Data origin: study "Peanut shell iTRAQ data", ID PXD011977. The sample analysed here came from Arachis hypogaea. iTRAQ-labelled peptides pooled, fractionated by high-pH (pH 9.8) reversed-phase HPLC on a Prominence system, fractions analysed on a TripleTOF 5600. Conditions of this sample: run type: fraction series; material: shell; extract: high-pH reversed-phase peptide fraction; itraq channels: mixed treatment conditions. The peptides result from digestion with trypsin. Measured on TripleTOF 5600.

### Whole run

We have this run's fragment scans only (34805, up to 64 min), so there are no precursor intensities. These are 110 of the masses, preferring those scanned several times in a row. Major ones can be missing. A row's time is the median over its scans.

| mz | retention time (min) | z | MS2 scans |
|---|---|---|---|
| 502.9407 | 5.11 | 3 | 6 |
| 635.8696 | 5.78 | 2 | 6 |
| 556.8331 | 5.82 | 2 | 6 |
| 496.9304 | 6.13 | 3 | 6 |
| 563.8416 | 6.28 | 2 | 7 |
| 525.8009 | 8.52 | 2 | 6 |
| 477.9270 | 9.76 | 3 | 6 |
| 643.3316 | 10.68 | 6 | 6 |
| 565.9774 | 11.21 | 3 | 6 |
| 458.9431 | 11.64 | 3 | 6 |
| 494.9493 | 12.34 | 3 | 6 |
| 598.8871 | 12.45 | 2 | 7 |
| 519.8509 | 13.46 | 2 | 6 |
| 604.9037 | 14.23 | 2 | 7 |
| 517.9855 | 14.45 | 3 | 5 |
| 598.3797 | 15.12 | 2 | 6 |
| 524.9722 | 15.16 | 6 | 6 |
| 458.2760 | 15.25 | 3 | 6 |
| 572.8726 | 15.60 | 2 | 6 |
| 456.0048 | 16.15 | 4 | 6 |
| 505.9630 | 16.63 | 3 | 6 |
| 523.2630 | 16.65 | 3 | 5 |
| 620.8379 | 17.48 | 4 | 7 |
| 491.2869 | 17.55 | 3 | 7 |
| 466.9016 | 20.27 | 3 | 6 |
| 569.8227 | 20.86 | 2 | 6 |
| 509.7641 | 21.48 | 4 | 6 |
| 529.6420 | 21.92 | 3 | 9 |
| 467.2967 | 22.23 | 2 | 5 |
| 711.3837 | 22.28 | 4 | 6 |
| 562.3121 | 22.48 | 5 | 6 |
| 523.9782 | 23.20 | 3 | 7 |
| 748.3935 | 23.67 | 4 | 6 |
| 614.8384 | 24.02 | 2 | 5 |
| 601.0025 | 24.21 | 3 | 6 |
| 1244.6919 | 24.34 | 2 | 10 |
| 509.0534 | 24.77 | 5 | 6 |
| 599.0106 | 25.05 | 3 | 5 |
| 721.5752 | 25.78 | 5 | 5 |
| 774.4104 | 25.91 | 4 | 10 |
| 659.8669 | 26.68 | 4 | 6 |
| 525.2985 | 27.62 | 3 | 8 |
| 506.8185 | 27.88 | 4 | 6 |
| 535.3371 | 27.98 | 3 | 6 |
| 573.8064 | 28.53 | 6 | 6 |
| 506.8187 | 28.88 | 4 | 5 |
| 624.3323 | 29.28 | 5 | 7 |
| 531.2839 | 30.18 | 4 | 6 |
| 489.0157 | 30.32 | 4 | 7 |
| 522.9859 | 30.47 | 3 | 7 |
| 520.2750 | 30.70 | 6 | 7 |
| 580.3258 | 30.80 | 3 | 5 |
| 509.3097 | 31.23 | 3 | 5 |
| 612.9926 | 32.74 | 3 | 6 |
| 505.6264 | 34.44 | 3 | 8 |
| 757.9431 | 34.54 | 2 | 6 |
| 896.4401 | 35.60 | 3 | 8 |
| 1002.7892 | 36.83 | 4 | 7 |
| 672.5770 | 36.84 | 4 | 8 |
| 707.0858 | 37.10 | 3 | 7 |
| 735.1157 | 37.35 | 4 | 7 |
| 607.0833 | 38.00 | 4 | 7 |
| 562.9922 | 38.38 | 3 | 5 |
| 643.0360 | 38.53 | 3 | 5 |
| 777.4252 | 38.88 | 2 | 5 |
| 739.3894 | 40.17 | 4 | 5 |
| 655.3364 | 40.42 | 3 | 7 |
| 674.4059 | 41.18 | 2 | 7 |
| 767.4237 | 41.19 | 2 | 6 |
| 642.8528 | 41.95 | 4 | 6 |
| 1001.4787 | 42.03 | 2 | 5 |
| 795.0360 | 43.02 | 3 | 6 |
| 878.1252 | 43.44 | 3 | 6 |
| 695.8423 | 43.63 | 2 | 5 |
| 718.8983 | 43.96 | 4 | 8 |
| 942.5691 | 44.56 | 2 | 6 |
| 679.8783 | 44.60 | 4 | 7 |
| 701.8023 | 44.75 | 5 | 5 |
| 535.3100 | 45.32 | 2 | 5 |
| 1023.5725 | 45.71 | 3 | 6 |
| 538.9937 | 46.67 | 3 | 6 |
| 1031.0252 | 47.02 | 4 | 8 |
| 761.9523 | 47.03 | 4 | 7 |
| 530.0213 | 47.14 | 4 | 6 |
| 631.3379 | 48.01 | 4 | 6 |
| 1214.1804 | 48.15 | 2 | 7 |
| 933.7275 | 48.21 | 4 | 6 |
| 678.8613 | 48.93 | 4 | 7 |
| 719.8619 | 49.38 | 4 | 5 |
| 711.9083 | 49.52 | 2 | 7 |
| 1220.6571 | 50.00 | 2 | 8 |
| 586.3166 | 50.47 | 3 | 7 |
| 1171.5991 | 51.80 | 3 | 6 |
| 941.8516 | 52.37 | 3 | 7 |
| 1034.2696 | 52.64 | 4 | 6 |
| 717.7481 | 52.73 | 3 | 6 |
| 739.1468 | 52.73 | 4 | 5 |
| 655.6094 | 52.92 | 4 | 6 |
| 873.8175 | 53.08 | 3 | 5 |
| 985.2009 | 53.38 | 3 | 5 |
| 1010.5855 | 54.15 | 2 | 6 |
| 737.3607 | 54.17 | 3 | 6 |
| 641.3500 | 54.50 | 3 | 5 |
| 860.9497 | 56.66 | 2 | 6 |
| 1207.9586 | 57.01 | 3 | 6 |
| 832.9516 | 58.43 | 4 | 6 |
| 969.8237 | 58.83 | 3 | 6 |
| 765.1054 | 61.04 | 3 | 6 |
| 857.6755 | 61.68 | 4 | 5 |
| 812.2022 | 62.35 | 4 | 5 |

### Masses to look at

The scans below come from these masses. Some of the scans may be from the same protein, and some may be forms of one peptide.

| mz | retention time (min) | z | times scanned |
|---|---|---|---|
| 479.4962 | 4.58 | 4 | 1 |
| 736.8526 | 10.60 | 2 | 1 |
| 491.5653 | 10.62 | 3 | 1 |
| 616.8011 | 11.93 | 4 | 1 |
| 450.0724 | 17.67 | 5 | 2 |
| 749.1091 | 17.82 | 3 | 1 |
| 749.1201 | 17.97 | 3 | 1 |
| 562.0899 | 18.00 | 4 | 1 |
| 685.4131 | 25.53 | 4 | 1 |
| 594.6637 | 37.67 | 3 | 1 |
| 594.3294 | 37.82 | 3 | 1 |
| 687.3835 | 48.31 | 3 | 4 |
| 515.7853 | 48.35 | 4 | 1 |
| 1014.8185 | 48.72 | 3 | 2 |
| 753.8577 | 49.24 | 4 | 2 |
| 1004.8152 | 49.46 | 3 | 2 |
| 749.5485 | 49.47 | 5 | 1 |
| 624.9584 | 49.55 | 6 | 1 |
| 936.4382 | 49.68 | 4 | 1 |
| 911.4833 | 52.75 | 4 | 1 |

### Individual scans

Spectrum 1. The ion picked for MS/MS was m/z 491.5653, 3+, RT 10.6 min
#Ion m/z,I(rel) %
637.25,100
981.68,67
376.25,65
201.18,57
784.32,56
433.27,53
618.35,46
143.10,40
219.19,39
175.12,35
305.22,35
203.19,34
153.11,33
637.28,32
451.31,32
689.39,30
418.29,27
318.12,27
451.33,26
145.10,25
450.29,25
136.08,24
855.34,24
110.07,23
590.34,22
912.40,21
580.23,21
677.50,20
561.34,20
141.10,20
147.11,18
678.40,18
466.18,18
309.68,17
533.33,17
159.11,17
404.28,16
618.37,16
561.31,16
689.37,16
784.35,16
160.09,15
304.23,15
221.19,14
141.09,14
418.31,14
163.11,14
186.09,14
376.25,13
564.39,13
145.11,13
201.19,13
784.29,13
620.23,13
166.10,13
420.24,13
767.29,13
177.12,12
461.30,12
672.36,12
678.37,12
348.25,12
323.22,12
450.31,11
Candidates:
#1 (+304.21)-AGQGAFGNMC(+57.02)R	confident, 99%
Source protein: Large ribosomal subunit protein uL4 C-terminal domain-containing protein (Ahy_B06g082230, A0A444YN65)
Peaks accounted for:
- 637.25: y5
- 376.25: b1
- 784.32: y6
- 433.27: b2
- 618.35: b4
- 175.12: y1
- 689.39: b5
- 318.12: y2-NH3
- 855.34: y7
- 912.40: y8
- 580.23: y4
- 561.34: b3
- 466.18: y3
- 533.33: a3
- 620.23: y5-NH3
- 767.29: y6-NH3
- 672.36: b5-NH3
- 348.25: a1

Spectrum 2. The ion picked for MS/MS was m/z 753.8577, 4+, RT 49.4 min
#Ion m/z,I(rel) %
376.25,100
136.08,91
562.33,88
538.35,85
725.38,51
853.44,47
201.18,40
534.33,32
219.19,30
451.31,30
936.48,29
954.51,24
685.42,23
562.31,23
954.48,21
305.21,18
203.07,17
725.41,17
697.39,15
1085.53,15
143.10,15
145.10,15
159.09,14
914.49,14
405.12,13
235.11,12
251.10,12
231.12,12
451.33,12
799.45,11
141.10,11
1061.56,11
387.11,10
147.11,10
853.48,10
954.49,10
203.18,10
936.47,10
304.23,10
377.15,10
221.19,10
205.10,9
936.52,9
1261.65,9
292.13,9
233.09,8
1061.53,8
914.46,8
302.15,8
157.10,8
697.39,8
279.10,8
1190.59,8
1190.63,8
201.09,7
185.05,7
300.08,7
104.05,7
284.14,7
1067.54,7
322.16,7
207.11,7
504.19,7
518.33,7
Candidates:
#1 (+304.21)-AWYQTMVSDSDYAEFDNFSK(+304.21)	confident, 99%
Source protein: Large ribosomal subunit protein uL4 C-terminal domain-containing protein (Ahy_B06g082230, A0A444YN65)
Peaks accounted for:
- 376.25: b1
- 136.08: immonium Y
- 562.33: b2
- 538.35: y2
- 725.38: b3
- 853.44: b4
- 534.33: a2
- 451.31: y1
- 936.48: b5-H2O
- 685.42: y3
- 305.21: whole tag
- 203.07: internal SD
- 697.39: a3
- 1085.53: b6
- 159.09: immonium W
- 914.49: y5
- 405.12: internal SDSD
- 235.11: internal YA
- 251.10: internal DY-CO
- 231.12: internal MV
- 799.45: y4
- 1061.56: y6
- 954.49: b5
- 1261.65: y8
- 233.09: internal TM
- 279.10: internal DY
- 1190.59: y7
- 201.09: internal AE
- 185.05: internal SD-H2O
- 104.05: immonium M
- 1067.54: b6-H2O

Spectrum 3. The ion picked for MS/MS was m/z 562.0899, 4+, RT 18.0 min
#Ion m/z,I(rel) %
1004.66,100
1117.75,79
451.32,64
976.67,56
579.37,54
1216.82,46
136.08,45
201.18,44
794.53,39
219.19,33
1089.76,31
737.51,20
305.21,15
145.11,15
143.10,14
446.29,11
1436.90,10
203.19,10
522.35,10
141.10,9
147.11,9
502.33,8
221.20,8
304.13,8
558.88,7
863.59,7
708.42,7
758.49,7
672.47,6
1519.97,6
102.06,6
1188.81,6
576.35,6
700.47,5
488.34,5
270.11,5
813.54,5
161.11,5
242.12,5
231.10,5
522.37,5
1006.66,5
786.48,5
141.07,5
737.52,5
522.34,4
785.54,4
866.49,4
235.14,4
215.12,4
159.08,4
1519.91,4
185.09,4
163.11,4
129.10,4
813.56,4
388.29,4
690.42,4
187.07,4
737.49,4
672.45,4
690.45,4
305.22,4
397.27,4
Candidates:
#1 (+304.21)-K(+304.21)GPLIVYGTEGAK(+304.21)	confident, 99%
Source protein: Large ribosomal subunit protein uL4 C-terminal domain-containing protein (Ahy_B06g082230, A0A444YN65)
Peaks accounted for:
- 1004.66: b4
- 1117.75: b5
- 451.32: y1
- 976.67: a4
- 579.37: y3
- 1216.82: b6
- 136.08: immonium Y
- 794.53: b2
- 1089.76: a5
- 737.51: b1
- 305.21: whole tag
- 446.29: b3++
- 1436.90: b8
- 522.35: y2
- 863.59: a3
- 708.42: y4
- 231.10: internal TE
- 866.49: y6
- 690.45: b7++

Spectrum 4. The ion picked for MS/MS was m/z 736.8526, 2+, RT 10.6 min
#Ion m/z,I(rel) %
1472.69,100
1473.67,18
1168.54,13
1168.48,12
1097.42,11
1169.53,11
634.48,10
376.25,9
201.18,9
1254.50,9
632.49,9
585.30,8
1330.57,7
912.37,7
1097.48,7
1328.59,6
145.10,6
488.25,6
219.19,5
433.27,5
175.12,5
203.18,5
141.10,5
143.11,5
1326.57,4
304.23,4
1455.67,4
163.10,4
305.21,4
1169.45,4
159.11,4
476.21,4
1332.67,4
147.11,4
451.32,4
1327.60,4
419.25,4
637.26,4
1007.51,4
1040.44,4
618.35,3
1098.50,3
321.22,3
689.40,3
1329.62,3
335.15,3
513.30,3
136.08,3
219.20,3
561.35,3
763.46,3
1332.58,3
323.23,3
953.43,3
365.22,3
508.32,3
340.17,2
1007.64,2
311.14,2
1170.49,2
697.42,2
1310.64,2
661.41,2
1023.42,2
Same neutral mass as scan 1, in a different charge state and at about the same time. The peaks in common include that scan's b1, b2, b4 and y5.
Candidates:
#1 (+304.21)-AGQGAFGNMC(+57.02)R	probable, 90%
Source protein: Large ribosomal subunit protein uL4 C-terminal domain-containing protein (Ahy_B06g082230, A0A444YN65)
Peaks accounted for:
- 376.25: b1
- 912.37: y8
- 1097.48: y10
- 433.27: b2
- 305.21: whole tag
- 637.26: y5
- 1007.51: b8
- 1040.44: y9
- 618.35: b4
- 335.15: y2
- 1023.42: y9-NH3

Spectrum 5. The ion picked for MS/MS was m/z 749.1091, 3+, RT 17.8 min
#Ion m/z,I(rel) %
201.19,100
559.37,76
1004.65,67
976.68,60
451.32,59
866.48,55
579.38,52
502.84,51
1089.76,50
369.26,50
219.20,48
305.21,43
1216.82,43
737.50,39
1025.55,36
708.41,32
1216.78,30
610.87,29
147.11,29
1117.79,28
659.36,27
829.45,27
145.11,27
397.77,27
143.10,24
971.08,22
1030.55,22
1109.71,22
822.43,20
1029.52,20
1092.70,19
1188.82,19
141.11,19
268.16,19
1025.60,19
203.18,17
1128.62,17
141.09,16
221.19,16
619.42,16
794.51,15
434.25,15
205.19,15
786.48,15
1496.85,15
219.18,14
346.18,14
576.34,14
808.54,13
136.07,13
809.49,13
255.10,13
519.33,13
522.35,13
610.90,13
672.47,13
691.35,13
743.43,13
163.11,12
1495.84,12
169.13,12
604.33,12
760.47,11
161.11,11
Same neutral mass as scan 3, in a different charge state and at about the same time. Recurring here: that scan's b1, b4, b6, y1, y2, y3, y4 and y6.
Candidates:
#1 (+304.21)-K(+304.21)GPLIVYGTEGAK(+304.21)	confident, 99%
Source protein: Large ribosomal subunit protein uL4 C-terminal domain-containing protein (Ahy_B06g082230, A0A444YN65)
Peaks accounted for:
- 559.37: b5++
- 1004.65: b4
- 451.32: y1
- 866.48: y6
- 579.38: y3
- 502.84: b4++
- 369.26: b1++
- 305.21: whole tag
- 1216.82: b6
- 737.50: b1
- 708.41: y4
- 397.77: b2++
- 1029.52: y7
- 1188.82: a6
- 268.16: internal GPL
- 1128.62: y8
- 136.07: immonium Y
- 522.35: y2
- 760.47: b9-H2O++

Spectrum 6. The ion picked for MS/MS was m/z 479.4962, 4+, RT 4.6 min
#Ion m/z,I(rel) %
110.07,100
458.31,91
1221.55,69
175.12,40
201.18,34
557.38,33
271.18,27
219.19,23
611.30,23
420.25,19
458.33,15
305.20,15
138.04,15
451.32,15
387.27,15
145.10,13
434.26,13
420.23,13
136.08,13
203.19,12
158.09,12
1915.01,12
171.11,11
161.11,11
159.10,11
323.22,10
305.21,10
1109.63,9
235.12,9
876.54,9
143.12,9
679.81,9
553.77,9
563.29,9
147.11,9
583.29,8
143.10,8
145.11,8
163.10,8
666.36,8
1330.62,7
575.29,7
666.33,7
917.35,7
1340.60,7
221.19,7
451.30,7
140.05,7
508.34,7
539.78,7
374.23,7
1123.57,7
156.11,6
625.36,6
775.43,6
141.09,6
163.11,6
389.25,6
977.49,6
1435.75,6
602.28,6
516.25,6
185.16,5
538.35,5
Candidates:
#1 (+304.21)-EESRGNEDHVAVIR	confident, 99%
Source protein: 14-3-3 domain-containing protein (Ahy_A07g033487, A0A445C9D4)
Peaks accounted for:
- 110.07: immonium H
- 458.31: y4
- 1221.55: b8
- 175.12: y1
- 557.38: y5
- 271.18: y2-NH3
- 387.27: y3
- 434.26: b1
- 158.09: y1-NH3
- 305.21: whole tag
- 679.81: b9++
- 553.77: b7++
- 563.29: b2
- 1340.60: b9-H2O
- 977.49: b6
- 602.28: b8-H2O++

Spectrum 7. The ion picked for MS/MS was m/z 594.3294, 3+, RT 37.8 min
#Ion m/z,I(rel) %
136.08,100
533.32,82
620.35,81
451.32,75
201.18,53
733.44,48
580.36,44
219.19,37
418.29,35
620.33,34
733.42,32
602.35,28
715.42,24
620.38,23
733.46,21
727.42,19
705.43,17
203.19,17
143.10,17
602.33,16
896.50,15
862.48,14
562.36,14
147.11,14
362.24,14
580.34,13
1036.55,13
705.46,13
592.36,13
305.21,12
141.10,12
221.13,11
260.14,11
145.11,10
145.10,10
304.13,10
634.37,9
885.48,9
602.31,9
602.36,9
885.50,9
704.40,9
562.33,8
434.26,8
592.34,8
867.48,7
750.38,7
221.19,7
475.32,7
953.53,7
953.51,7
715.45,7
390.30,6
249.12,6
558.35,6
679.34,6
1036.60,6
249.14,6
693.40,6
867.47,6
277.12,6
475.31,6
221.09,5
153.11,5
Candidates:
#1 (+304.21)-LDSIYGTFEK(+304.21)	confident, 99%
Source protein: Large ribosomal subunit protein uL4 C-terminal domain-containing protein (Ahy_B06g082230, A0A444YN65)
Peaks accounted for:
- 136.08: immonium Y
- 533.32: b2
- 620.35: b3
- 451.32: y1
- 733.44: b4
- 580.36: y2
- 418.29: b1
- 602.35: b3-H2O
- 715.42: b4-H2O
- 727.42: y3
- 896.50: b5
- 562.36: y2-H2O
- 1036.55: b7-H2O
- 592.36: a3
- 305.21: whole tag
- 221.13: internal TF-CO
- 885.50: y5
- 867.48: y5-H2O
- 953.53: b6
- 390.30: a1
- 249.12: internal TF
- 277.12: internal FE
- 221.09: internal YG

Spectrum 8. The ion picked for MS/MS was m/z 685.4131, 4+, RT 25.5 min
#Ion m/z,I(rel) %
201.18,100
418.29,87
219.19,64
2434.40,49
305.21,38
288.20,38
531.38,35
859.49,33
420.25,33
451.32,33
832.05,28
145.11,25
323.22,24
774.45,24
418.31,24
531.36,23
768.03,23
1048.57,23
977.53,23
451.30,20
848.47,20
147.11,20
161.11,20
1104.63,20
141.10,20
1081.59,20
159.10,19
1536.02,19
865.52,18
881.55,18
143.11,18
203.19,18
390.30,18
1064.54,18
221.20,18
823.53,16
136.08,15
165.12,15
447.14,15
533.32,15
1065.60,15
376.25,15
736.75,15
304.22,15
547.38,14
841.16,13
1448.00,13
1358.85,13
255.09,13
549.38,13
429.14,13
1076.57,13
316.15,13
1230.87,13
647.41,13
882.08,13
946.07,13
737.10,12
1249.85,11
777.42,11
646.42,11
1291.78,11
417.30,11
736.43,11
Candidates:
#1 (+304.21)-IIN(+0.98)SDEVQSVVRPIK(+304.21)K(+304.21)	probable, 85%
Source protein: Large ribosomal subunit protein uL4 C-terminal domain-containing protein (Ahy_B06g082230, A0A444YN65)
Peaks accounted for:
- 418.29: b1
- 305.21: whole tag
- 531.38: b2
- 451.32: y1
- 832.05: y9++
- 774.45: y15+++
- 768.03: y8++
- 848.47: b5
- 1104.63: y14++
- 390.30: a1
- 823.53: y9-NH3++
- 736.75: y14+++
- 547.38: y4++
- 1448.00: y7
- 1076.57: b7
- 1249.85: y5

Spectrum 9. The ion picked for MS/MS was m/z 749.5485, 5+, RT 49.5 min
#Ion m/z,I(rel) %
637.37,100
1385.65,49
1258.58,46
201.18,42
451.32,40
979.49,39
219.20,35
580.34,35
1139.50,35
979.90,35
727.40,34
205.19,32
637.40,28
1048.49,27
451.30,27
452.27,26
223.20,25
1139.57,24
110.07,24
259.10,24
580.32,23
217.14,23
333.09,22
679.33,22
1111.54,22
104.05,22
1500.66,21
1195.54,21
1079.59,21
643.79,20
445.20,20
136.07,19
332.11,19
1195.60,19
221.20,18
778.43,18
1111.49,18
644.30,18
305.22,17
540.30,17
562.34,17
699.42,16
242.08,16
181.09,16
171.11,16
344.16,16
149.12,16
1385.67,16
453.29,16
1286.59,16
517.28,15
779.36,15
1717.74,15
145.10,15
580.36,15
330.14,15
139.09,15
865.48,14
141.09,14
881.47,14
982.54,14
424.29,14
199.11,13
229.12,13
Candidates:
#1 (+304.21)-FQFHDC(+57.02)FVN(+0.98)GC(+57.02)DGSMLLDDTPTMLGEK(+304.21)	probable, 85%
#2 (+304.21)-FQFHDC(+57.02)FVNGC(+57.02)DGSMLLDDTPTMLGEK(+304.21) selected as M+1	unlikely, 10%
Source protein: Peroxidase (Ahy_A10g047994, A0A445B449)
Peaks accounted for, assuming the first:
- 637.37: y3
- 1385.65: b8
- 451.32: y1
- 979.49: b5
- 580.34: b2
- 1139.50: b6
- 979.90: b14-H2O++
- 727.40: b3
- 452.27: b1
- 110.07: immonium H
- 333.09: internal N(+0.98)GC(+57.02)
- 104.05: immonium M
- 1500.66: b9
- 1079.59: y7
- 643.79: b7++
- 540.30: y7++
- 562.34: y2-H2O
- 699.42: a3
- 1286.59: b7
- 779.36: b10++
- 1717.74: b11
- 580.36: y2
- 330.14: internal PTM
- 982.54: y6
- 424.29: a1

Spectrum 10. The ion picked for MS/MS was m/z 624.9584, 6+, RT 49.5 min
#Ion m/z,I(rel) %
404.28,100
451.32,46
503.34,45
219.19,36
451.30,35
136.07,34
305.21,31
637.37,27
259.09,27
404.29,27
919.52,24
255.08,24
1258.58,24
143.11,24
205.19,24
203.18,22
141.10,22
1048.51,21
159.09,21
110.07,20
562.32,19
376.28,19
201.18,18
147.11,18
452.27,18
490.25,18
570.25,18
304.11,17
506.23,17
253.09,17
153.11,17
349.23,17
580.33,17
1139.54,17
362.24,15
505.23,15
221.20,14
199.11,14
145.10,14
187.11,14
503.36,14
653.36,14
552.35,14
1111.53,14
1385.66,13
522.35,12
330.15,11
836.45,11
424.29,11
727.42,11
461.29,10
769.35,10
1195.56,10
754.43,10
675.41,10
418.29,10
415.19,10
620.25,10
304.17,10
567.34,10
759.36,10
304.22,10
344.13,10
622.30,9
Candidates:
#1 (+304.21)-FQFHDC(+57.02)FVN(+0.98)GC(+57.02)DGSMLLDDTPTMLGEK(+304.21) selected as M+1	possible, 50%
#2 (+304.21)-FQFHDC(+57.02)FVNGC(+57.02)DGSMLLDDTPTMLGEK(+304.21) selected as M+2	unlikely, 25%
Source protein: Peroxidase (Ahy_A10g047994, A0A445B449), if the peptide is right
Peaks accounted for, assuming the first:
- 451.32: y1
- 637.37: y3
- 110.07: immonium H
- 562.32: b2-H2O
- 490.25: b5++
- 580.33: b2
- 1139.54: b6
- 552.35: a2
- 1111.53: a6
- 1385.66: b8
- 424.29: a1
- 727.42: b3

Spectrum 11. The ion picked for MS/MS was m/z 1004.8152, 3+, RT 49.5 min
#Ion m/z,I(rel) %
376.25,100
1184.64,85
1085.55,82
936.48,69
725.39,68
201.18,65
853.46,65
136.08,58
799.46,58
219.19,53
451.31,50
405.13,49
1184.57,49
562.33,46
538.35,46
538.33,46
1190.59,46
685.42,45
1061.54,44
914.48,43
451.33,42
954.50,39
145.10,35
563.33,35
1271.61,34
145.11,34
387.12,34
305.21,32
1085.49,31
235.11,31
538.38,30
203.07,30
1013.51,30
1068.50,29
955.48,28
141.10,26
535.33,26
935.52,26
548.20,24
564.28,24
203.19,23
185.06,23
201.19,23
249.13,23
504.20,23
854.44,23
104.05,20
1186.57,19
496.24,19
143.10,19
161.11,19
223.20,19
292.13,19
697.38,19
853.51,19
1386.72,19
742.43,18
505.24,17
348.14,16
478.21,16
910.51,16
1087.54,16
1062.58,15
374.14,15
The same neutral mass as scan 2, in a different charge state and at about the same time. The peaks in common include that scan's b4, b5, y2, y3, y4, y5, y6 and y7.
Candidates:
#1 (+304.21)-AWYQTMVSDSDYAEFDNFSK(+304.21)	confident, 99%
Source protein: Large ribosomal subunit protein uL4 C-terminal domain-containing protein (Ahy_B06g082230, A0A444YN65)
Peaks accounted for:
- 376.25: b1
- 1085.55: b6
- 936.48: b5-H2O
- 725.39: b3
- 853.46: b4
- 136.08: immonium Y
- 799.46: y4
- 405.13: internal SDSD
- 562.33: b2
- 538.35: y2
- 1190.59: y7
- 685.42: y3
- 1061.54: y6
- 914.48: y5
- 954.50: b5
- 305.21: whole tag
- 1068.50: b6-NH3
- 104.05: immonium M
- 697.38: a3

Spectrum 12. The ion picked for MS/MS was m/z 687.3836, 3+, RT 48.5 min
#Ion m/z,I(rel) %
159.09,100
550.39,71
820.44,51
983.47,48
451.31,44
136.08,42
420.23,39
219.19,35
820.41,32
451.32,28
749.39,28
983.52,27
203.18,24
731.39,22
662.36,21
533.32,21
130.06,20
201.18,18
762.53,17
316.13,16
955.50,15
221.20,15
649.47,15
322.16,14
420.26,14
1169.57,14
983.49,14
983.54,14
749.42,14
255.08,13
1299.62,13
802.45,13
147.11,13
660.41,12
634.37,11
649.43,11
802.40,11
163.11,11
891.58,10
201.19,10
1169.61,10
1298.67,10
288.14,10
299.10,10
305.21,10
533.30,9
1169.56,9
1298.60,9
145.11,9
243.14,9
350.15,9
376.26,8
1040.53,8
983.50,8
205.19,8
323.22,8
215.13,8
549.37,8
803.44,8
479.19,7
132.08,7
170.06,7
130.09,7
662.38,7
Candidates:
#1 (+304.21)-DIESAYWELVVK(+304.21)	confident, 99%
Source protein: Uncharacterized protein (Ahy_A04g017076, A0A445D9V9)
Peaks accounted for:
- 159.09: immonium W
- 550.39: y2
- 820.44: b5
- 136.08: immonium Y
- 420.23: b1
- 451.32: y1
- 749.39: b4
- 731.39: b4-H2O
- 662.36: b3
- 533.32: b2
- 762.53: y4
- 316.13: internal WE
- 955.50: a6
- 1169.57: b7
- 634.37: a3
- 891.58: y5
- 305.21: whole tag
- 1298.60: b8
- 983.50: b6
- 479.19: internal YWE

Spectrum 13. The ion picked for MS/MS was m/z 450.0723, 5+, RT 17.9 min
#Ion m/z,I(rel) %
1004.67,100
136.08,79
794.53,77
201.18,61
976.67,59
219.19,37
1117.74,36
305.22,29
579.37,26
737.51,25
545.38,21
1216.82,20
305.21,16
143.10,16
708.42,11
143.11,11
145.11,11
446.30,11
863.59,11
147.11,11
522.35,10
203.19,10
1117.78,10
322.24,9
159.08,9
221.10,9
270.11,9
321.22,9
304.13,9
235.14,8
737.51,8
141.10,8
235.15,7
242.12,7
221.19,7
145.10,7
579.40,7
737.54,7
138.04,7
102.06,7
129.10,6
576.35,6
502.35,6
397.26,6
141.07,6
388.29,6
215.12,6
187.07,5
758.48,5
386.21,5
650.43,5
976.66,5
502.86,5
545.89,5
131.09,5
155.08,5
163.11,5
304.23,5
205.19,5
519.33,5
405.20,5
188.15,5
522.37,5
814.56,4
Candidates:
#1 (+304.21)-K(+304.21)GPLIVYGTEGAK(+304.21) selected as M+1	confident, 99%
Source protein: Large ribosomal subunit protein uL4 C-terminal domain-containing protein (Ahy_B06g082230, A0A444YN65)
Peaks accounted for:
- 1004.67: b4
- 136.08: immonium Y
- 794.53: b2
- 976.67: a4
- 1117.74: b5
- 579.37: y3
- 737.51: b1
- 1216.82: b6
- 305.21: whole tag
- 708.42: y4
- 446.30: b3++
- 863.59: a3
- 522.35: y2

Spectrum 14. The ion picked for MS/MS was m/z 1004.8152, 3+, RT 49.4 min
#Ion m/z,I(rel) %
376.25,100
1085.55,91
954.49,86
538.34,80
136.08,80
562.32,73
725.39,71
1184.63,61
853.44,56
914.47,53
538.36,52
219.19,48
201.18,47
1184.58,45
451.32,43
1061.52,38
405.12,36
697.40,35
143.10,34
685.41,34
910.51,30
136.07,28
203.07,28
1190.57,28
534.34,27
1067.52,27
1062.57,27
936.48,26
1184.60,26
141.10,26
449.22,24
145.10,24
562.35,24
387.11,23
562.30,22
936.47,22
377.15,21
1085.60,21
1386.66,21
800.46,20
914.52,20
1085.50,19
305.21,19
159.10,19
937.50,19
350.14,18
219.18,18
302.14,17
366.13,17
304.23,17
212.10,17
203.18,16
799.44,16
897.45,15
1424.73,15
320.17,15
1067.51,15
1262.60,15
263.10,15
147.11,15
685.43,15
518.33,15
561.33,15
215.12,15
Same precursor as scan 11 and at about the same time. Recurring here: that scan's b1, b2, b3, b4, b5, b6, y3 and y5.
Candidates:
#1 (+304.21)-AWYQTMVSDSDYAEFDNFSK(+304.21)	confident, 99%
Source protein: Large ribosomal subunit protein uL4 C-terminal domain-containing protein (Ahy_B06g082230, A0A444YN65)
Peaks accounted for:
- 376.25: b1
- 1085.55: b6
- 954.49: b5
- 136.08: immonium Y
- 562.32: b2
- 725.39: b3
- 853.44: b4
- 914.47: y5
- 451.32: y1
- 405.12: internal SDSD
- 697.40: a3
- 685.41: y3
- 534.34: a2
- 1067.52: b6-H2O
- 936.48: b5-H2O
- 1184.60: b7
- 1386.66: b9
- 305.21: whole tag
- 897.45: y5-NH3

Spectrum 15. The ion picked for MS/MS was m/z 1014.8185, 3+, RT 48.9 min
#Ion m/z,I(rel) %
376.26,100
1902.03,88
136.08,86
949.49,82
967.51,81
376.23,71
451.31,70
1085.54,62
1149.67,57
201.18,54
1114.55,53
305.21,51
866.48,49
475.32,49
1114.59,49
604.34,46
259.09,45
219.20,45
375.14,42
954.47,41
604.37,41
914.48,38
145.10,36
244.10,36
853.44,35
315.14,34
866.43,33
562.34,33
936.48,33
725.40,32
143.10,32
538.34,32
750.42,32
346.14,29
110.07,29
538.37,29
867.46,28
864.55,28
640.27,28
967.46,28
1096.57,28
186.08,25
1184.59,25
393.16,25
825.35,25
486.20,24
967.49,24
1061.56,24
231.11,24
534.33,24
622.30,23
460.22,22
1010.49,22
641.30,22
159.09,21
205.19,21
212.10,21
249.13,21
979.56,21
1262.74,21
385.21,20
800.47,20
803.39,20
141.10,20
Candidates:
#1 (+304.21)-AWYQTMVSDSDYTEFDNFSK(+304.21)	confident, 99%
Source protein: a variant or close relative of Large ribosomal subunit protein uL4 C-terminal domain-containing protein (Ahy_B06g082230, A0A444YN65)
Peaks accounted for:
- 376.26: b1
- 136.08: immonium Y
- 451.31: y1
- 1085.54: b6
- 914.48: y5
- 853.44: b4
- 562.34: b2
- 936.48: b5-H2O
- 725.40: b3
- 538.34: y2
- 1184.59: b7
- 1061.56: y6
- 534.33: a2
- 460.22: internal QTMV
- 159.09: immonium W

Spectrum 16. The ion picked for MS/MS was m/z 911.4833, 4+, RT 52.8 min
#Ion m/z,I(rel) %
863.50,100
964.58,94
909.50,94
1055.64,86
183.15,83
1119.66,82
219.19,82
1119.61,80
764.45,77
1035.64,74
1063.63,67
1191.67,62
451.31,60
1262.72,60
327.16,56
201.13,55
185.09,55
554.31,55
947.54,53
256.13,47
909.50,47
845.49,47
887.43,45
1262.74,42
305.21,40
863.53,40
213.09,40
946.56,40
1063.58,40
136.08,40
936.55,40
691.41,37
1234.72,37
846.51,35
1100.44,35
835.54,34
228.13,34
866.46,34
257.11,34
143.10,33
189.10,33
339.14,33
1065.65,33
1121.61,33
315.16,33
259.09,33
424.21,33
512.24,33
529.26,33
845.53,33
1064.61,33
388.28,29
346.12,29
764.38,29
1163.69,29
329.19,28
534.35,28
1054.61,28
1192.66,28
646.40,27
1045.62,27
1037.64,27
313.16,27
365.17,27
Candidates:
#1 (+42.01)-AAAAARPIVTVQALEGDMATDSAATVPLPDVM(+15.99)K(+304.21)	probable, 90%
Source protein: Large ribosomal subunit protein uL4 C-terminal domain-containing protein (Ahy_B06g082230, A0A444YN65)
Peaks accounted for:
- 863.50: b9
- 909.50: y5
- 1055.64: y7-CH4SO
- 1119.66: y7
- 764.45: b8
- 1035.64: a11
- 1063.63: b11
- 1191.67: b12
- 451.31: y1
- 1262.72: b13
- 327.16: b4
- 185.09: b2
- 554.31: b6
- 947.54: b10-NH3
- 256.13: b3
- 909.50: y15-H2O++
- 845.49: b9-H2O
- 305.21: whole tag
- 946.56: b10-H2O
- 228.13: a3
- 1163.69: a12
- 534.35: y2-CH4SO
- 1045.62: b11-H2O

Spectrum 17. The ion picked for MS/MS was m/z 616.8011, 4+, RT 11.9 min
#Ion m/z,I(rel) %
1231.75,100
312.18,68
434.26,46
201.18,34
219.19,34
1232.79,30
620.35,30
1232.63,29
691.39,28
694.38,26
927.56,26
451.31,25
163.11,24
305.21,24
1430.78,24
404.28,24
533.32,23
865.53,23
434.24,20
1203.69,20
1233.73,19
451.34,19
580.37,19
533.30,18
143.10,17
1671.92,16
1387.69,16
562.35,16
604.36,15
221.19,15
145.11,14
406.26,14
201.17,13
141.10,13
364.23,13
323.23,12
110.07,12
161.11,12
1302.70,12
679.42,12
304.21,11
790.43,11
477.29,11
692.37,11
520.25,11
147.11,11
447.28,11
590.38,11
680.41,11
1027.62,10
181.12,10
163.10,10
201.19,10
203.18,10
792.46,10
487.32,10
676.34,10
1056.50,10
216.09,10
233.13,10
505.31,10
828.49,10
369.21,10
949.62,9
Candidates:
#1 (+304.21)-EVAGGDDESQIDIHPAVN(+0.98)HR	possible, 45%
Source protein: NECAP PHear domain-containing protein (Ahy_A02g009145, A0A445EFZ2), if the peptide is right
Peaks accounted for:
- 312.18: y2
- 434.26: b1
- 694.38: y6
- 533.32: b2
- 1387.69: y12
- 604.36: b3
- 406.26: a1
- 110.07: immonium H

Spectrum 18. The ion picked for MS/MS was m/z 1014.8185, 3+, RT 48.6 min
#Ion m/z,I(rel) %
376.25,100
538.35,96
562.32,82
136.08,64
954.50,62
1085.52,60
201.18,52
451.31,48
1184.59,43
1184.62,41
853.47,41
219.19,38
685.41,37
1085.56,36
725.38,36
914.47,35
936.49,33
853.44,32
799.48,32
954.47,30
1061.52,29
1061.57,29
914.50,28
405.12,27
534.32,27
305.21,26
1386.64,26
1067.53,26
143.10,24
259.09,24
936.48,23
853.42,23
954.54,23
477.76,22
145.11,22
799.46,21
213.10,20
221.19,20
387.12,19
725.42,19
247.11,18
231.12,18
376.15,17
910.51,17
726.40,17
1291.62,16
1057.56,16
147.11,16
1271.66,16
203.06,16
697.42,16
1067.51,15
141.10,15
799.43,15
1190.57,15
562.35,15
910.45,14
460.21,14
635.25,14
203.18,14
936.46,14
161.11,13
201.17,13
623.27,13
The same precursor as scan 15 and at about the same time. Shared peaks include that scan's b1, b4, b6, y1, y2, y5 and y6.
Candidates:
#1 (+304.21)-AWYQTMVSDSDYTEFDNFSK(+304.21)	confident, 99%
Source protein: a variant or close relative of Large ribosomal subunit protein uL4 C-terminal domain-containing protein (Ahy_B06g082230, A0A444YN65)
Peaks accounted for:
- 376.25: b1
- 538.35: y2
- 562.32: b2
- 136.08: immonium Y
- 954.50: b5
- 1085.52: b6
- 451.31: y1
- 1184.62: b7
- 685.41: y3
- 725.38: b3
- 853.44: b4
- 1061.57: y6
- 914.50: y5
- 405.12: internal SDSD
- 534.32: a2
- 305.21: whole tag
- 1386.64: b9
- 1067.53: b6-H2O
- 936.48: b5-H2O
- 799.46: y4
- 231.12: internal MV
- 1291.62: y8
- 1271.66: b8
- 203.06: internal SD
- 1190.57: y7

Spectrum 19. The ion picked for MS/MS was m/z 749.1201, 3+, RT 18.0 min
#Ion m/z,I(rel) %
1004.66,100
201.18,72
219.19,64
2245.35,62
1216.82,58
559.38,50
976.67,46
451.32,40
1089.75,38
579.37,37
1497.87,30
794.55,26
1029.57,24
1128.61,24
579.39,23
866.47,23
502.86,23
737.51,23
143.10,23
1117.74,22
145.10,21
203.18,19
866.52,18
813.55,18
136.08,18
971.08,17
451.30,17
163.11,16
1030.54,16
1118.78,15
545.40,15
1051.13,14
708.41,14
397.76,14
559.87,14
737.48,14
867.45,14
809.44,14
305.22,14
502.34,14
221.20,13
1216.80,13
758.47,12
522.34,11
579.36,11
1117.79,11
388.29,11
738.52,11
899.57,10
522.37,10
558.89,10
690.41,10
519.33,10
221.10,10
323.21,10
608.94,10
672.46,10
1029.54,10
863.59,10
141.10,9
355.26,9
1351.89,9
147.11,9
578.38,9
Same neutral mass as scan 3, at another charge and at about the same time. Recurring here: scan 3's b2, b4, b5, b6, y1, y3, y4 and y6.
Candidates:
#1 (+304.21)-K(+304.21)GPLIVYGTEGAK(+304.21)	confident, 99%
Source protein: Large ribosomal subunit protein uL4 C-terminal domain-containing protein (Ahy_B06g082230, A0A444YN65)
Peaks accounted for:
- 1004.66: b4
- 2245.35: prec
- 1216.82: b6
- 559.38: b5++
- 976.67: a4
- 451.32: y1
- 1089.75: a5
- 579.37: y3
- 794.55: b2
- 1128.61: y8
- 866.47: y6
- 737.51: b1
- 1117.74: b5
- 136.08: immonium Y
- 708.41: y4
- 690.41: y4-H2O
- 1029.54: y7
- 863.59: a3

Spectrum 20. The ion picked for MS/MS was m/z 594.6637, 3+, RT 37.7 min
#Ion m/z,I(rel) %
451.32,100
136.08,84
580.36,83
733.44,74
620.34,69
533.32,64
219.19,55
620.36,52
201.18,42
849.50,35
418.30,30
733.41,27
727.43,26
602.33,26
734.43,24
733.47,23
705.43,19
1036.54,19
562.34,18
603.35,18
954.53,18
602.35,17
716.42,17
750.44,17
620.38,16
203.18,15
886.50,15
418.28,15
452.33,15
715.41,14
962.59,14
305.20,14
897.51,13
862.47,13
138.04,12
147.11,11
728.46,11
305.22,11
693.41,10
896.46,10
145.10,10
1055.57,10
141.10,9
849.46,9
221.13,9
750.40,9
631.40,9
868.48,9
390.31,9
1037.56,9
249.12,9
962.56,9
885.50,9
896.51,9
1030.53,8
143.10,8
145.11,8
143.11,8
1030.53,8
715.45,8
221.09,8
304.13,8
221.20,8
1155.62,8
Candidates:
#1 (+304.21)-LDSIYGTFEK(+304.21) selected as M+1	confident, 99%
Source protein: Large ribosomal subunit protein uL4 C-terminal domain-containing protein (Ahy_B06g082230, A0A444YN65)
Peaks accounted for:
- 451.32: y1
- 136.08: immonium Y
- 580.36: y2
- 733.44: b4
- 533.32: b2
- 620.36: b3
- 418.30: b1
- 727.43: y3
- 562.34: y2-H2O
- 603.35: b3-H2O isotope
- 602.35: b3-H2O
- 897.51: b5 isotope
- 221.13: internal TF-CO
- 868.48: y5-NH3
- 390.31: a1
- 249.12: internal TF
- 885.50: y5
- 896.51: b5
- 1030.53: y6-H2O
- 221.09: internal YG

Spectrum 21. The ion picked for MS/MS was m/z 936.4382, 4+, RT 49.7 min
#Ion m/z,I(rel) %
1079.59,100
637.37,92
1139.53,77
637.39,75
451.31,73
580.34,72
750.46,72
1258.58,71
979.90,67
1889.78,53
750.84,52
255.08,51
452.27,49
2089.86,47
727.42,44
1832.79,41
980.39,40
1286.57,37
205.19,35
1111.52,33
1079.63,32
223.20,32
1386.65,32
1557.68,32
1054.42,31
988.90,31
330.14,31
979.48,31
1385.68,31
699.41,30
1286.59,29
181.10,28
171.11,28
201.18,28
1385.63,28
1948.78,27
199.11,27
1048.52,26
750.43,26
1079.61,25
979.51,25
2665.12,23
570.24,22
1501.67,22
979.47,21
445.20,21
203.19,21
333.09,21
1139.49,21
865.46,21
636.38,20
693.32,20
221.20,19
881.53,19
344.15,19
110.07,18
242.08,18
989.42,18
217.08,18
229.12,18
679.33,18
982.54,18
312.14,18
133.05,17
Relative to scan 9, the neutral mass is about 0.98 Da lighter. Recurring here: scan 9's b1, b2, b5, b7, b8, y1 and y6.
Candidates:
#1 (+304.21)-FQFHDC(+57.02)FVNGC(+57.02)DGSMLLDDTPTMLGEK(+304.21)	probable, 90%
Source protein: Peroxidase (Ahy_A10g047994, A0A445B449)
Peaks accounted for:
- 1139.53: b6
- 637.39: y3
- 451.31: y1
- 580.34: b2
- 750.46: y4
- 979.90: b14-NH3++
- 452.27: b1
- 2089.86: b15-NH3
- 727.42: b3
- 1111.52: a6
- 1385.68: b8
- 699.41: a3
- 1286.59: b7
- 1079.61: y7
- 979.51: b5
- 333.09: internal GC(+57.02)D
- 693.32: b8++
- 344.15: internal LDD
- 110.07: immonium H
- 982.54: y6

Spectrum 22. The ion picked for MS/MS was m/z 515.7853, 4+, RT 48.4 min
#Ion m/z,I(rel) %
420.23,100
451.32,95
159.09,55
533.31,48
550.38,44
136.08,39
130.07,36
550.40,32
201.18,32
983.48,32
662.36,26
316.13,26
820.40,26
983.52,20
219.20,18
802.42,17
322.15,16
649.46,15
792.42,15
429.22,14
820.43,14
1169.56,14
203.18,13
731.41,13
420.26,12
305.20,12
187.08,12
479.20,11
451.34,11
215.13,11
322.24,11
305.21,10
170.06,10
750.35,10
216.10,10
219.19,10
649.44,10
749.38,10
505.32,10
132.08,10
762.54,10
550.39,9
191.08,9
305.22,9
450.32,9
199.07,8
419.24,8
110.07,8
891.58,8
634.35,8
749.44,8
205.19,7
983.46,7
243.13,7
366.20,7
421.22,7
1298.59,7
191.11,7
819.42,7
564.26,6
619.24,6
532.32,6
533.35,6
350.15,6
The same neutral mass as scan 12, at another charge and at about the same time. Recurring here: scan 12's b5, b6, b7, b8, y1, y2, y4 and y5.
Candidates:
#1 (+304.21)-DIESAYWELVVK(+304.21)	confident, 99%
Source protein: Uncharacterized protein (Ahy_A04g017076, A0A445D9V9)
Peaks accounted for:
- 420.23: b1
- 451.32: y1
- 159.09: immonium W
- 533.31: b2
- 136.08: immonium Y
- 983.48: b6
- 662.36: b3
- 316.13: internal WE
- 802.42: b5-H2O
- 649.46: y3
- 820.43: b5
- 1169.56: b7
- 305.21: whole tag
- 749.38: b4
- 505.32: a2
- 762.54: y4
- 550.39: y2
- 891.58: y5
- 1298.59: b8

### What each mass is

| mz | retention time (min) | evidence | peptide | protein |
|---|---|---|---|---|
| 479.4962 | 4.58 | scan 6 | (+304.21)-EESRGNEDHVAVIR | 14-3-3 domain-containing protein (A0A445C9D4) |
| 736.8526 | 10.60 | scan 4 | (+304.21)-AGQGAFGNMC(+57.02)R | Large ribosomal subunit protein uL4 C-terminal domain-containing protein (A0A444YN65) |
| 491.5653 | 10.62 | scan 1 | (+304.21)-AGQGAFGNMC(+57.02)R | Large ribosomal subunit protein uL4 C-terminal domain-containing protein (A0A444YN65) |
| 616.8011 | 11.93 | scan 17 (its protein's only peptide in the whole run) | (+304.21)-EVAGGDDESQIDIHPAVN(+0.98)HR (only a guess) | NECAP PHear domain-containing protein (A0A445EFZ2), if the peptide is right (rests on one peptide) |
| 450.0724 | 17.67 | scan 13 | (+304.21)-K(+304.21)GPLIVYGTEGAK(+304.21) selected as M+1 | Large ribosomal subunit protein uL4 C-terminal domain-containing protein (A0A444YN65) |
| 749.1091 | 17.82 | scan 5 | (+304.21)-K(+304.21)GPLIVYGTEGAK(+304.21) | Large ribosomal subunit protein uL4 C-terminal domain-containing protein (A0A444YN65) |
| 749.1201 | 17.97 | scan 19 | (+304.21)-K(+304.21)GPLIVYGTEGAK(+304.21) | Large ribosomal subunit protein uL4 C-terminal domain-containing protein (A0A444YN65) |
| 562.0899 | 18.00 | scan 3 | (+304.21)-K(+304.21)GPLIVYGTEGAK(+304.21) | Large ribosomal subunit protein uL4 C-terminal domain-containing protein (A0A444YN65) |
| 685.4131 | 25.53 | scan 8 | (+304.21)-IIN(+0.98)SDEVQSVVRPIK(+304.21)K(+304.21) | Large ribosomal subunit protein uL4 C-terminal domain-containing protein (A0A444YN65) |
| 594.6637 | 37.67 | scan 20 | (+304.21)-LDSIYGTFEK(+304.21) selected as M+1 | Large ribosomal subunit protein uL4 C-terminal domain-containing protein (A0A444YN65) |
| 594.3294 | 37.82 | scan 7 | (+304.21)-LDSIYGTFEK(+304.21) | Large ribosomal subunit protein uL4 C-terminal domain-containing protein (A0A444YN65) |
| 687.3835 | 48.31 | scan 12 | (+304.21)-DIESAYWELVVK(+304.21) | Uncharacterized protein (A0A445D9V9) |
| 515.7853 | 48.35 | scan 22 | (+304.21)-DIESAYWELVVK(+304.21) | Uncharacterized protein (A0A445D9V9) |
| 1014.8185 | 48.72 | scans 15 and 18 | (+304.21)-AWYQTMVSDSDYTEFDNFSK(+304.21) | a variant or close relative of Large ribosomal subunit protein uL4 C-terminal domain-containing protein (A0A444YN65) |
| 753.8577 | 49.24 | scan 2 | (+304.21)-AWYQTMVSDSDYAEFDNFSK(+304.21) | Large ribosomal subunit protein uL4 C-terminal domain-containing protein (A0A444YN65) |
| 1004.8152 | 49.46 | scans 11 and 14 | (+304.21)-AWYQTMVSDSDYAEFDNFSK(+304.21) | Large ribosomal subunit protein uL4 C-terminal domain-containing protein (A0A444YN65) |
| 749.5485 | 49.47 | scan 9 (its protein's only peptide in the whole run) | (+304.21)-FQFHDC(+57.02)FVN(+0.98)GC(+57.02)DGSMLLDDTPTMLGEK(+304.21) | Peroxidase (A0A445B449) (rests on one peptide) |
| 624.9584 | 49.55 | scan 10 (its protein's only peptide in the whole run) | (+304.21)-FQFHDC(+57.02)FVN(+0.98)GC(+57.02)DGSMLLDDTPTMLGEK(+304.21) selected as M+1 (only a guess) | Peroxidase (A0A445B449), if the peptide is right (rests on one peptide) |
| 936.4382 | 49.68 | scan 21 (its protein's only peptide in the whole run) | (+304.21)-FQFHDC(+57.02)FVNGC(+57.02)DGSMLLDDTPTMLGEK(+304.21) | Peroxidase (A0A445B449) (rests on one peptide) |
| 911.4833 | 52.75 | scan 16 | (+42.01)-AAAAARPIVTVQALEGDMATDSAATVPLPDVM(+15.99)K(+304.21) | Large ribosomal subunit protein uL4 C-terminal domain-containing protein (A0A444YN65) |

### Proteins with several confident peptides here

- Scans 1, 2, 3, 4, 5, 7, 8, 11, 13, 14, 15, 16, 18, 19 and 20: 7 peptides of Large ribosomal subunit protein uL4 C-terminal domain-containing protein (Ahy_B06g082230, A0A444YN65) or of its close relatives.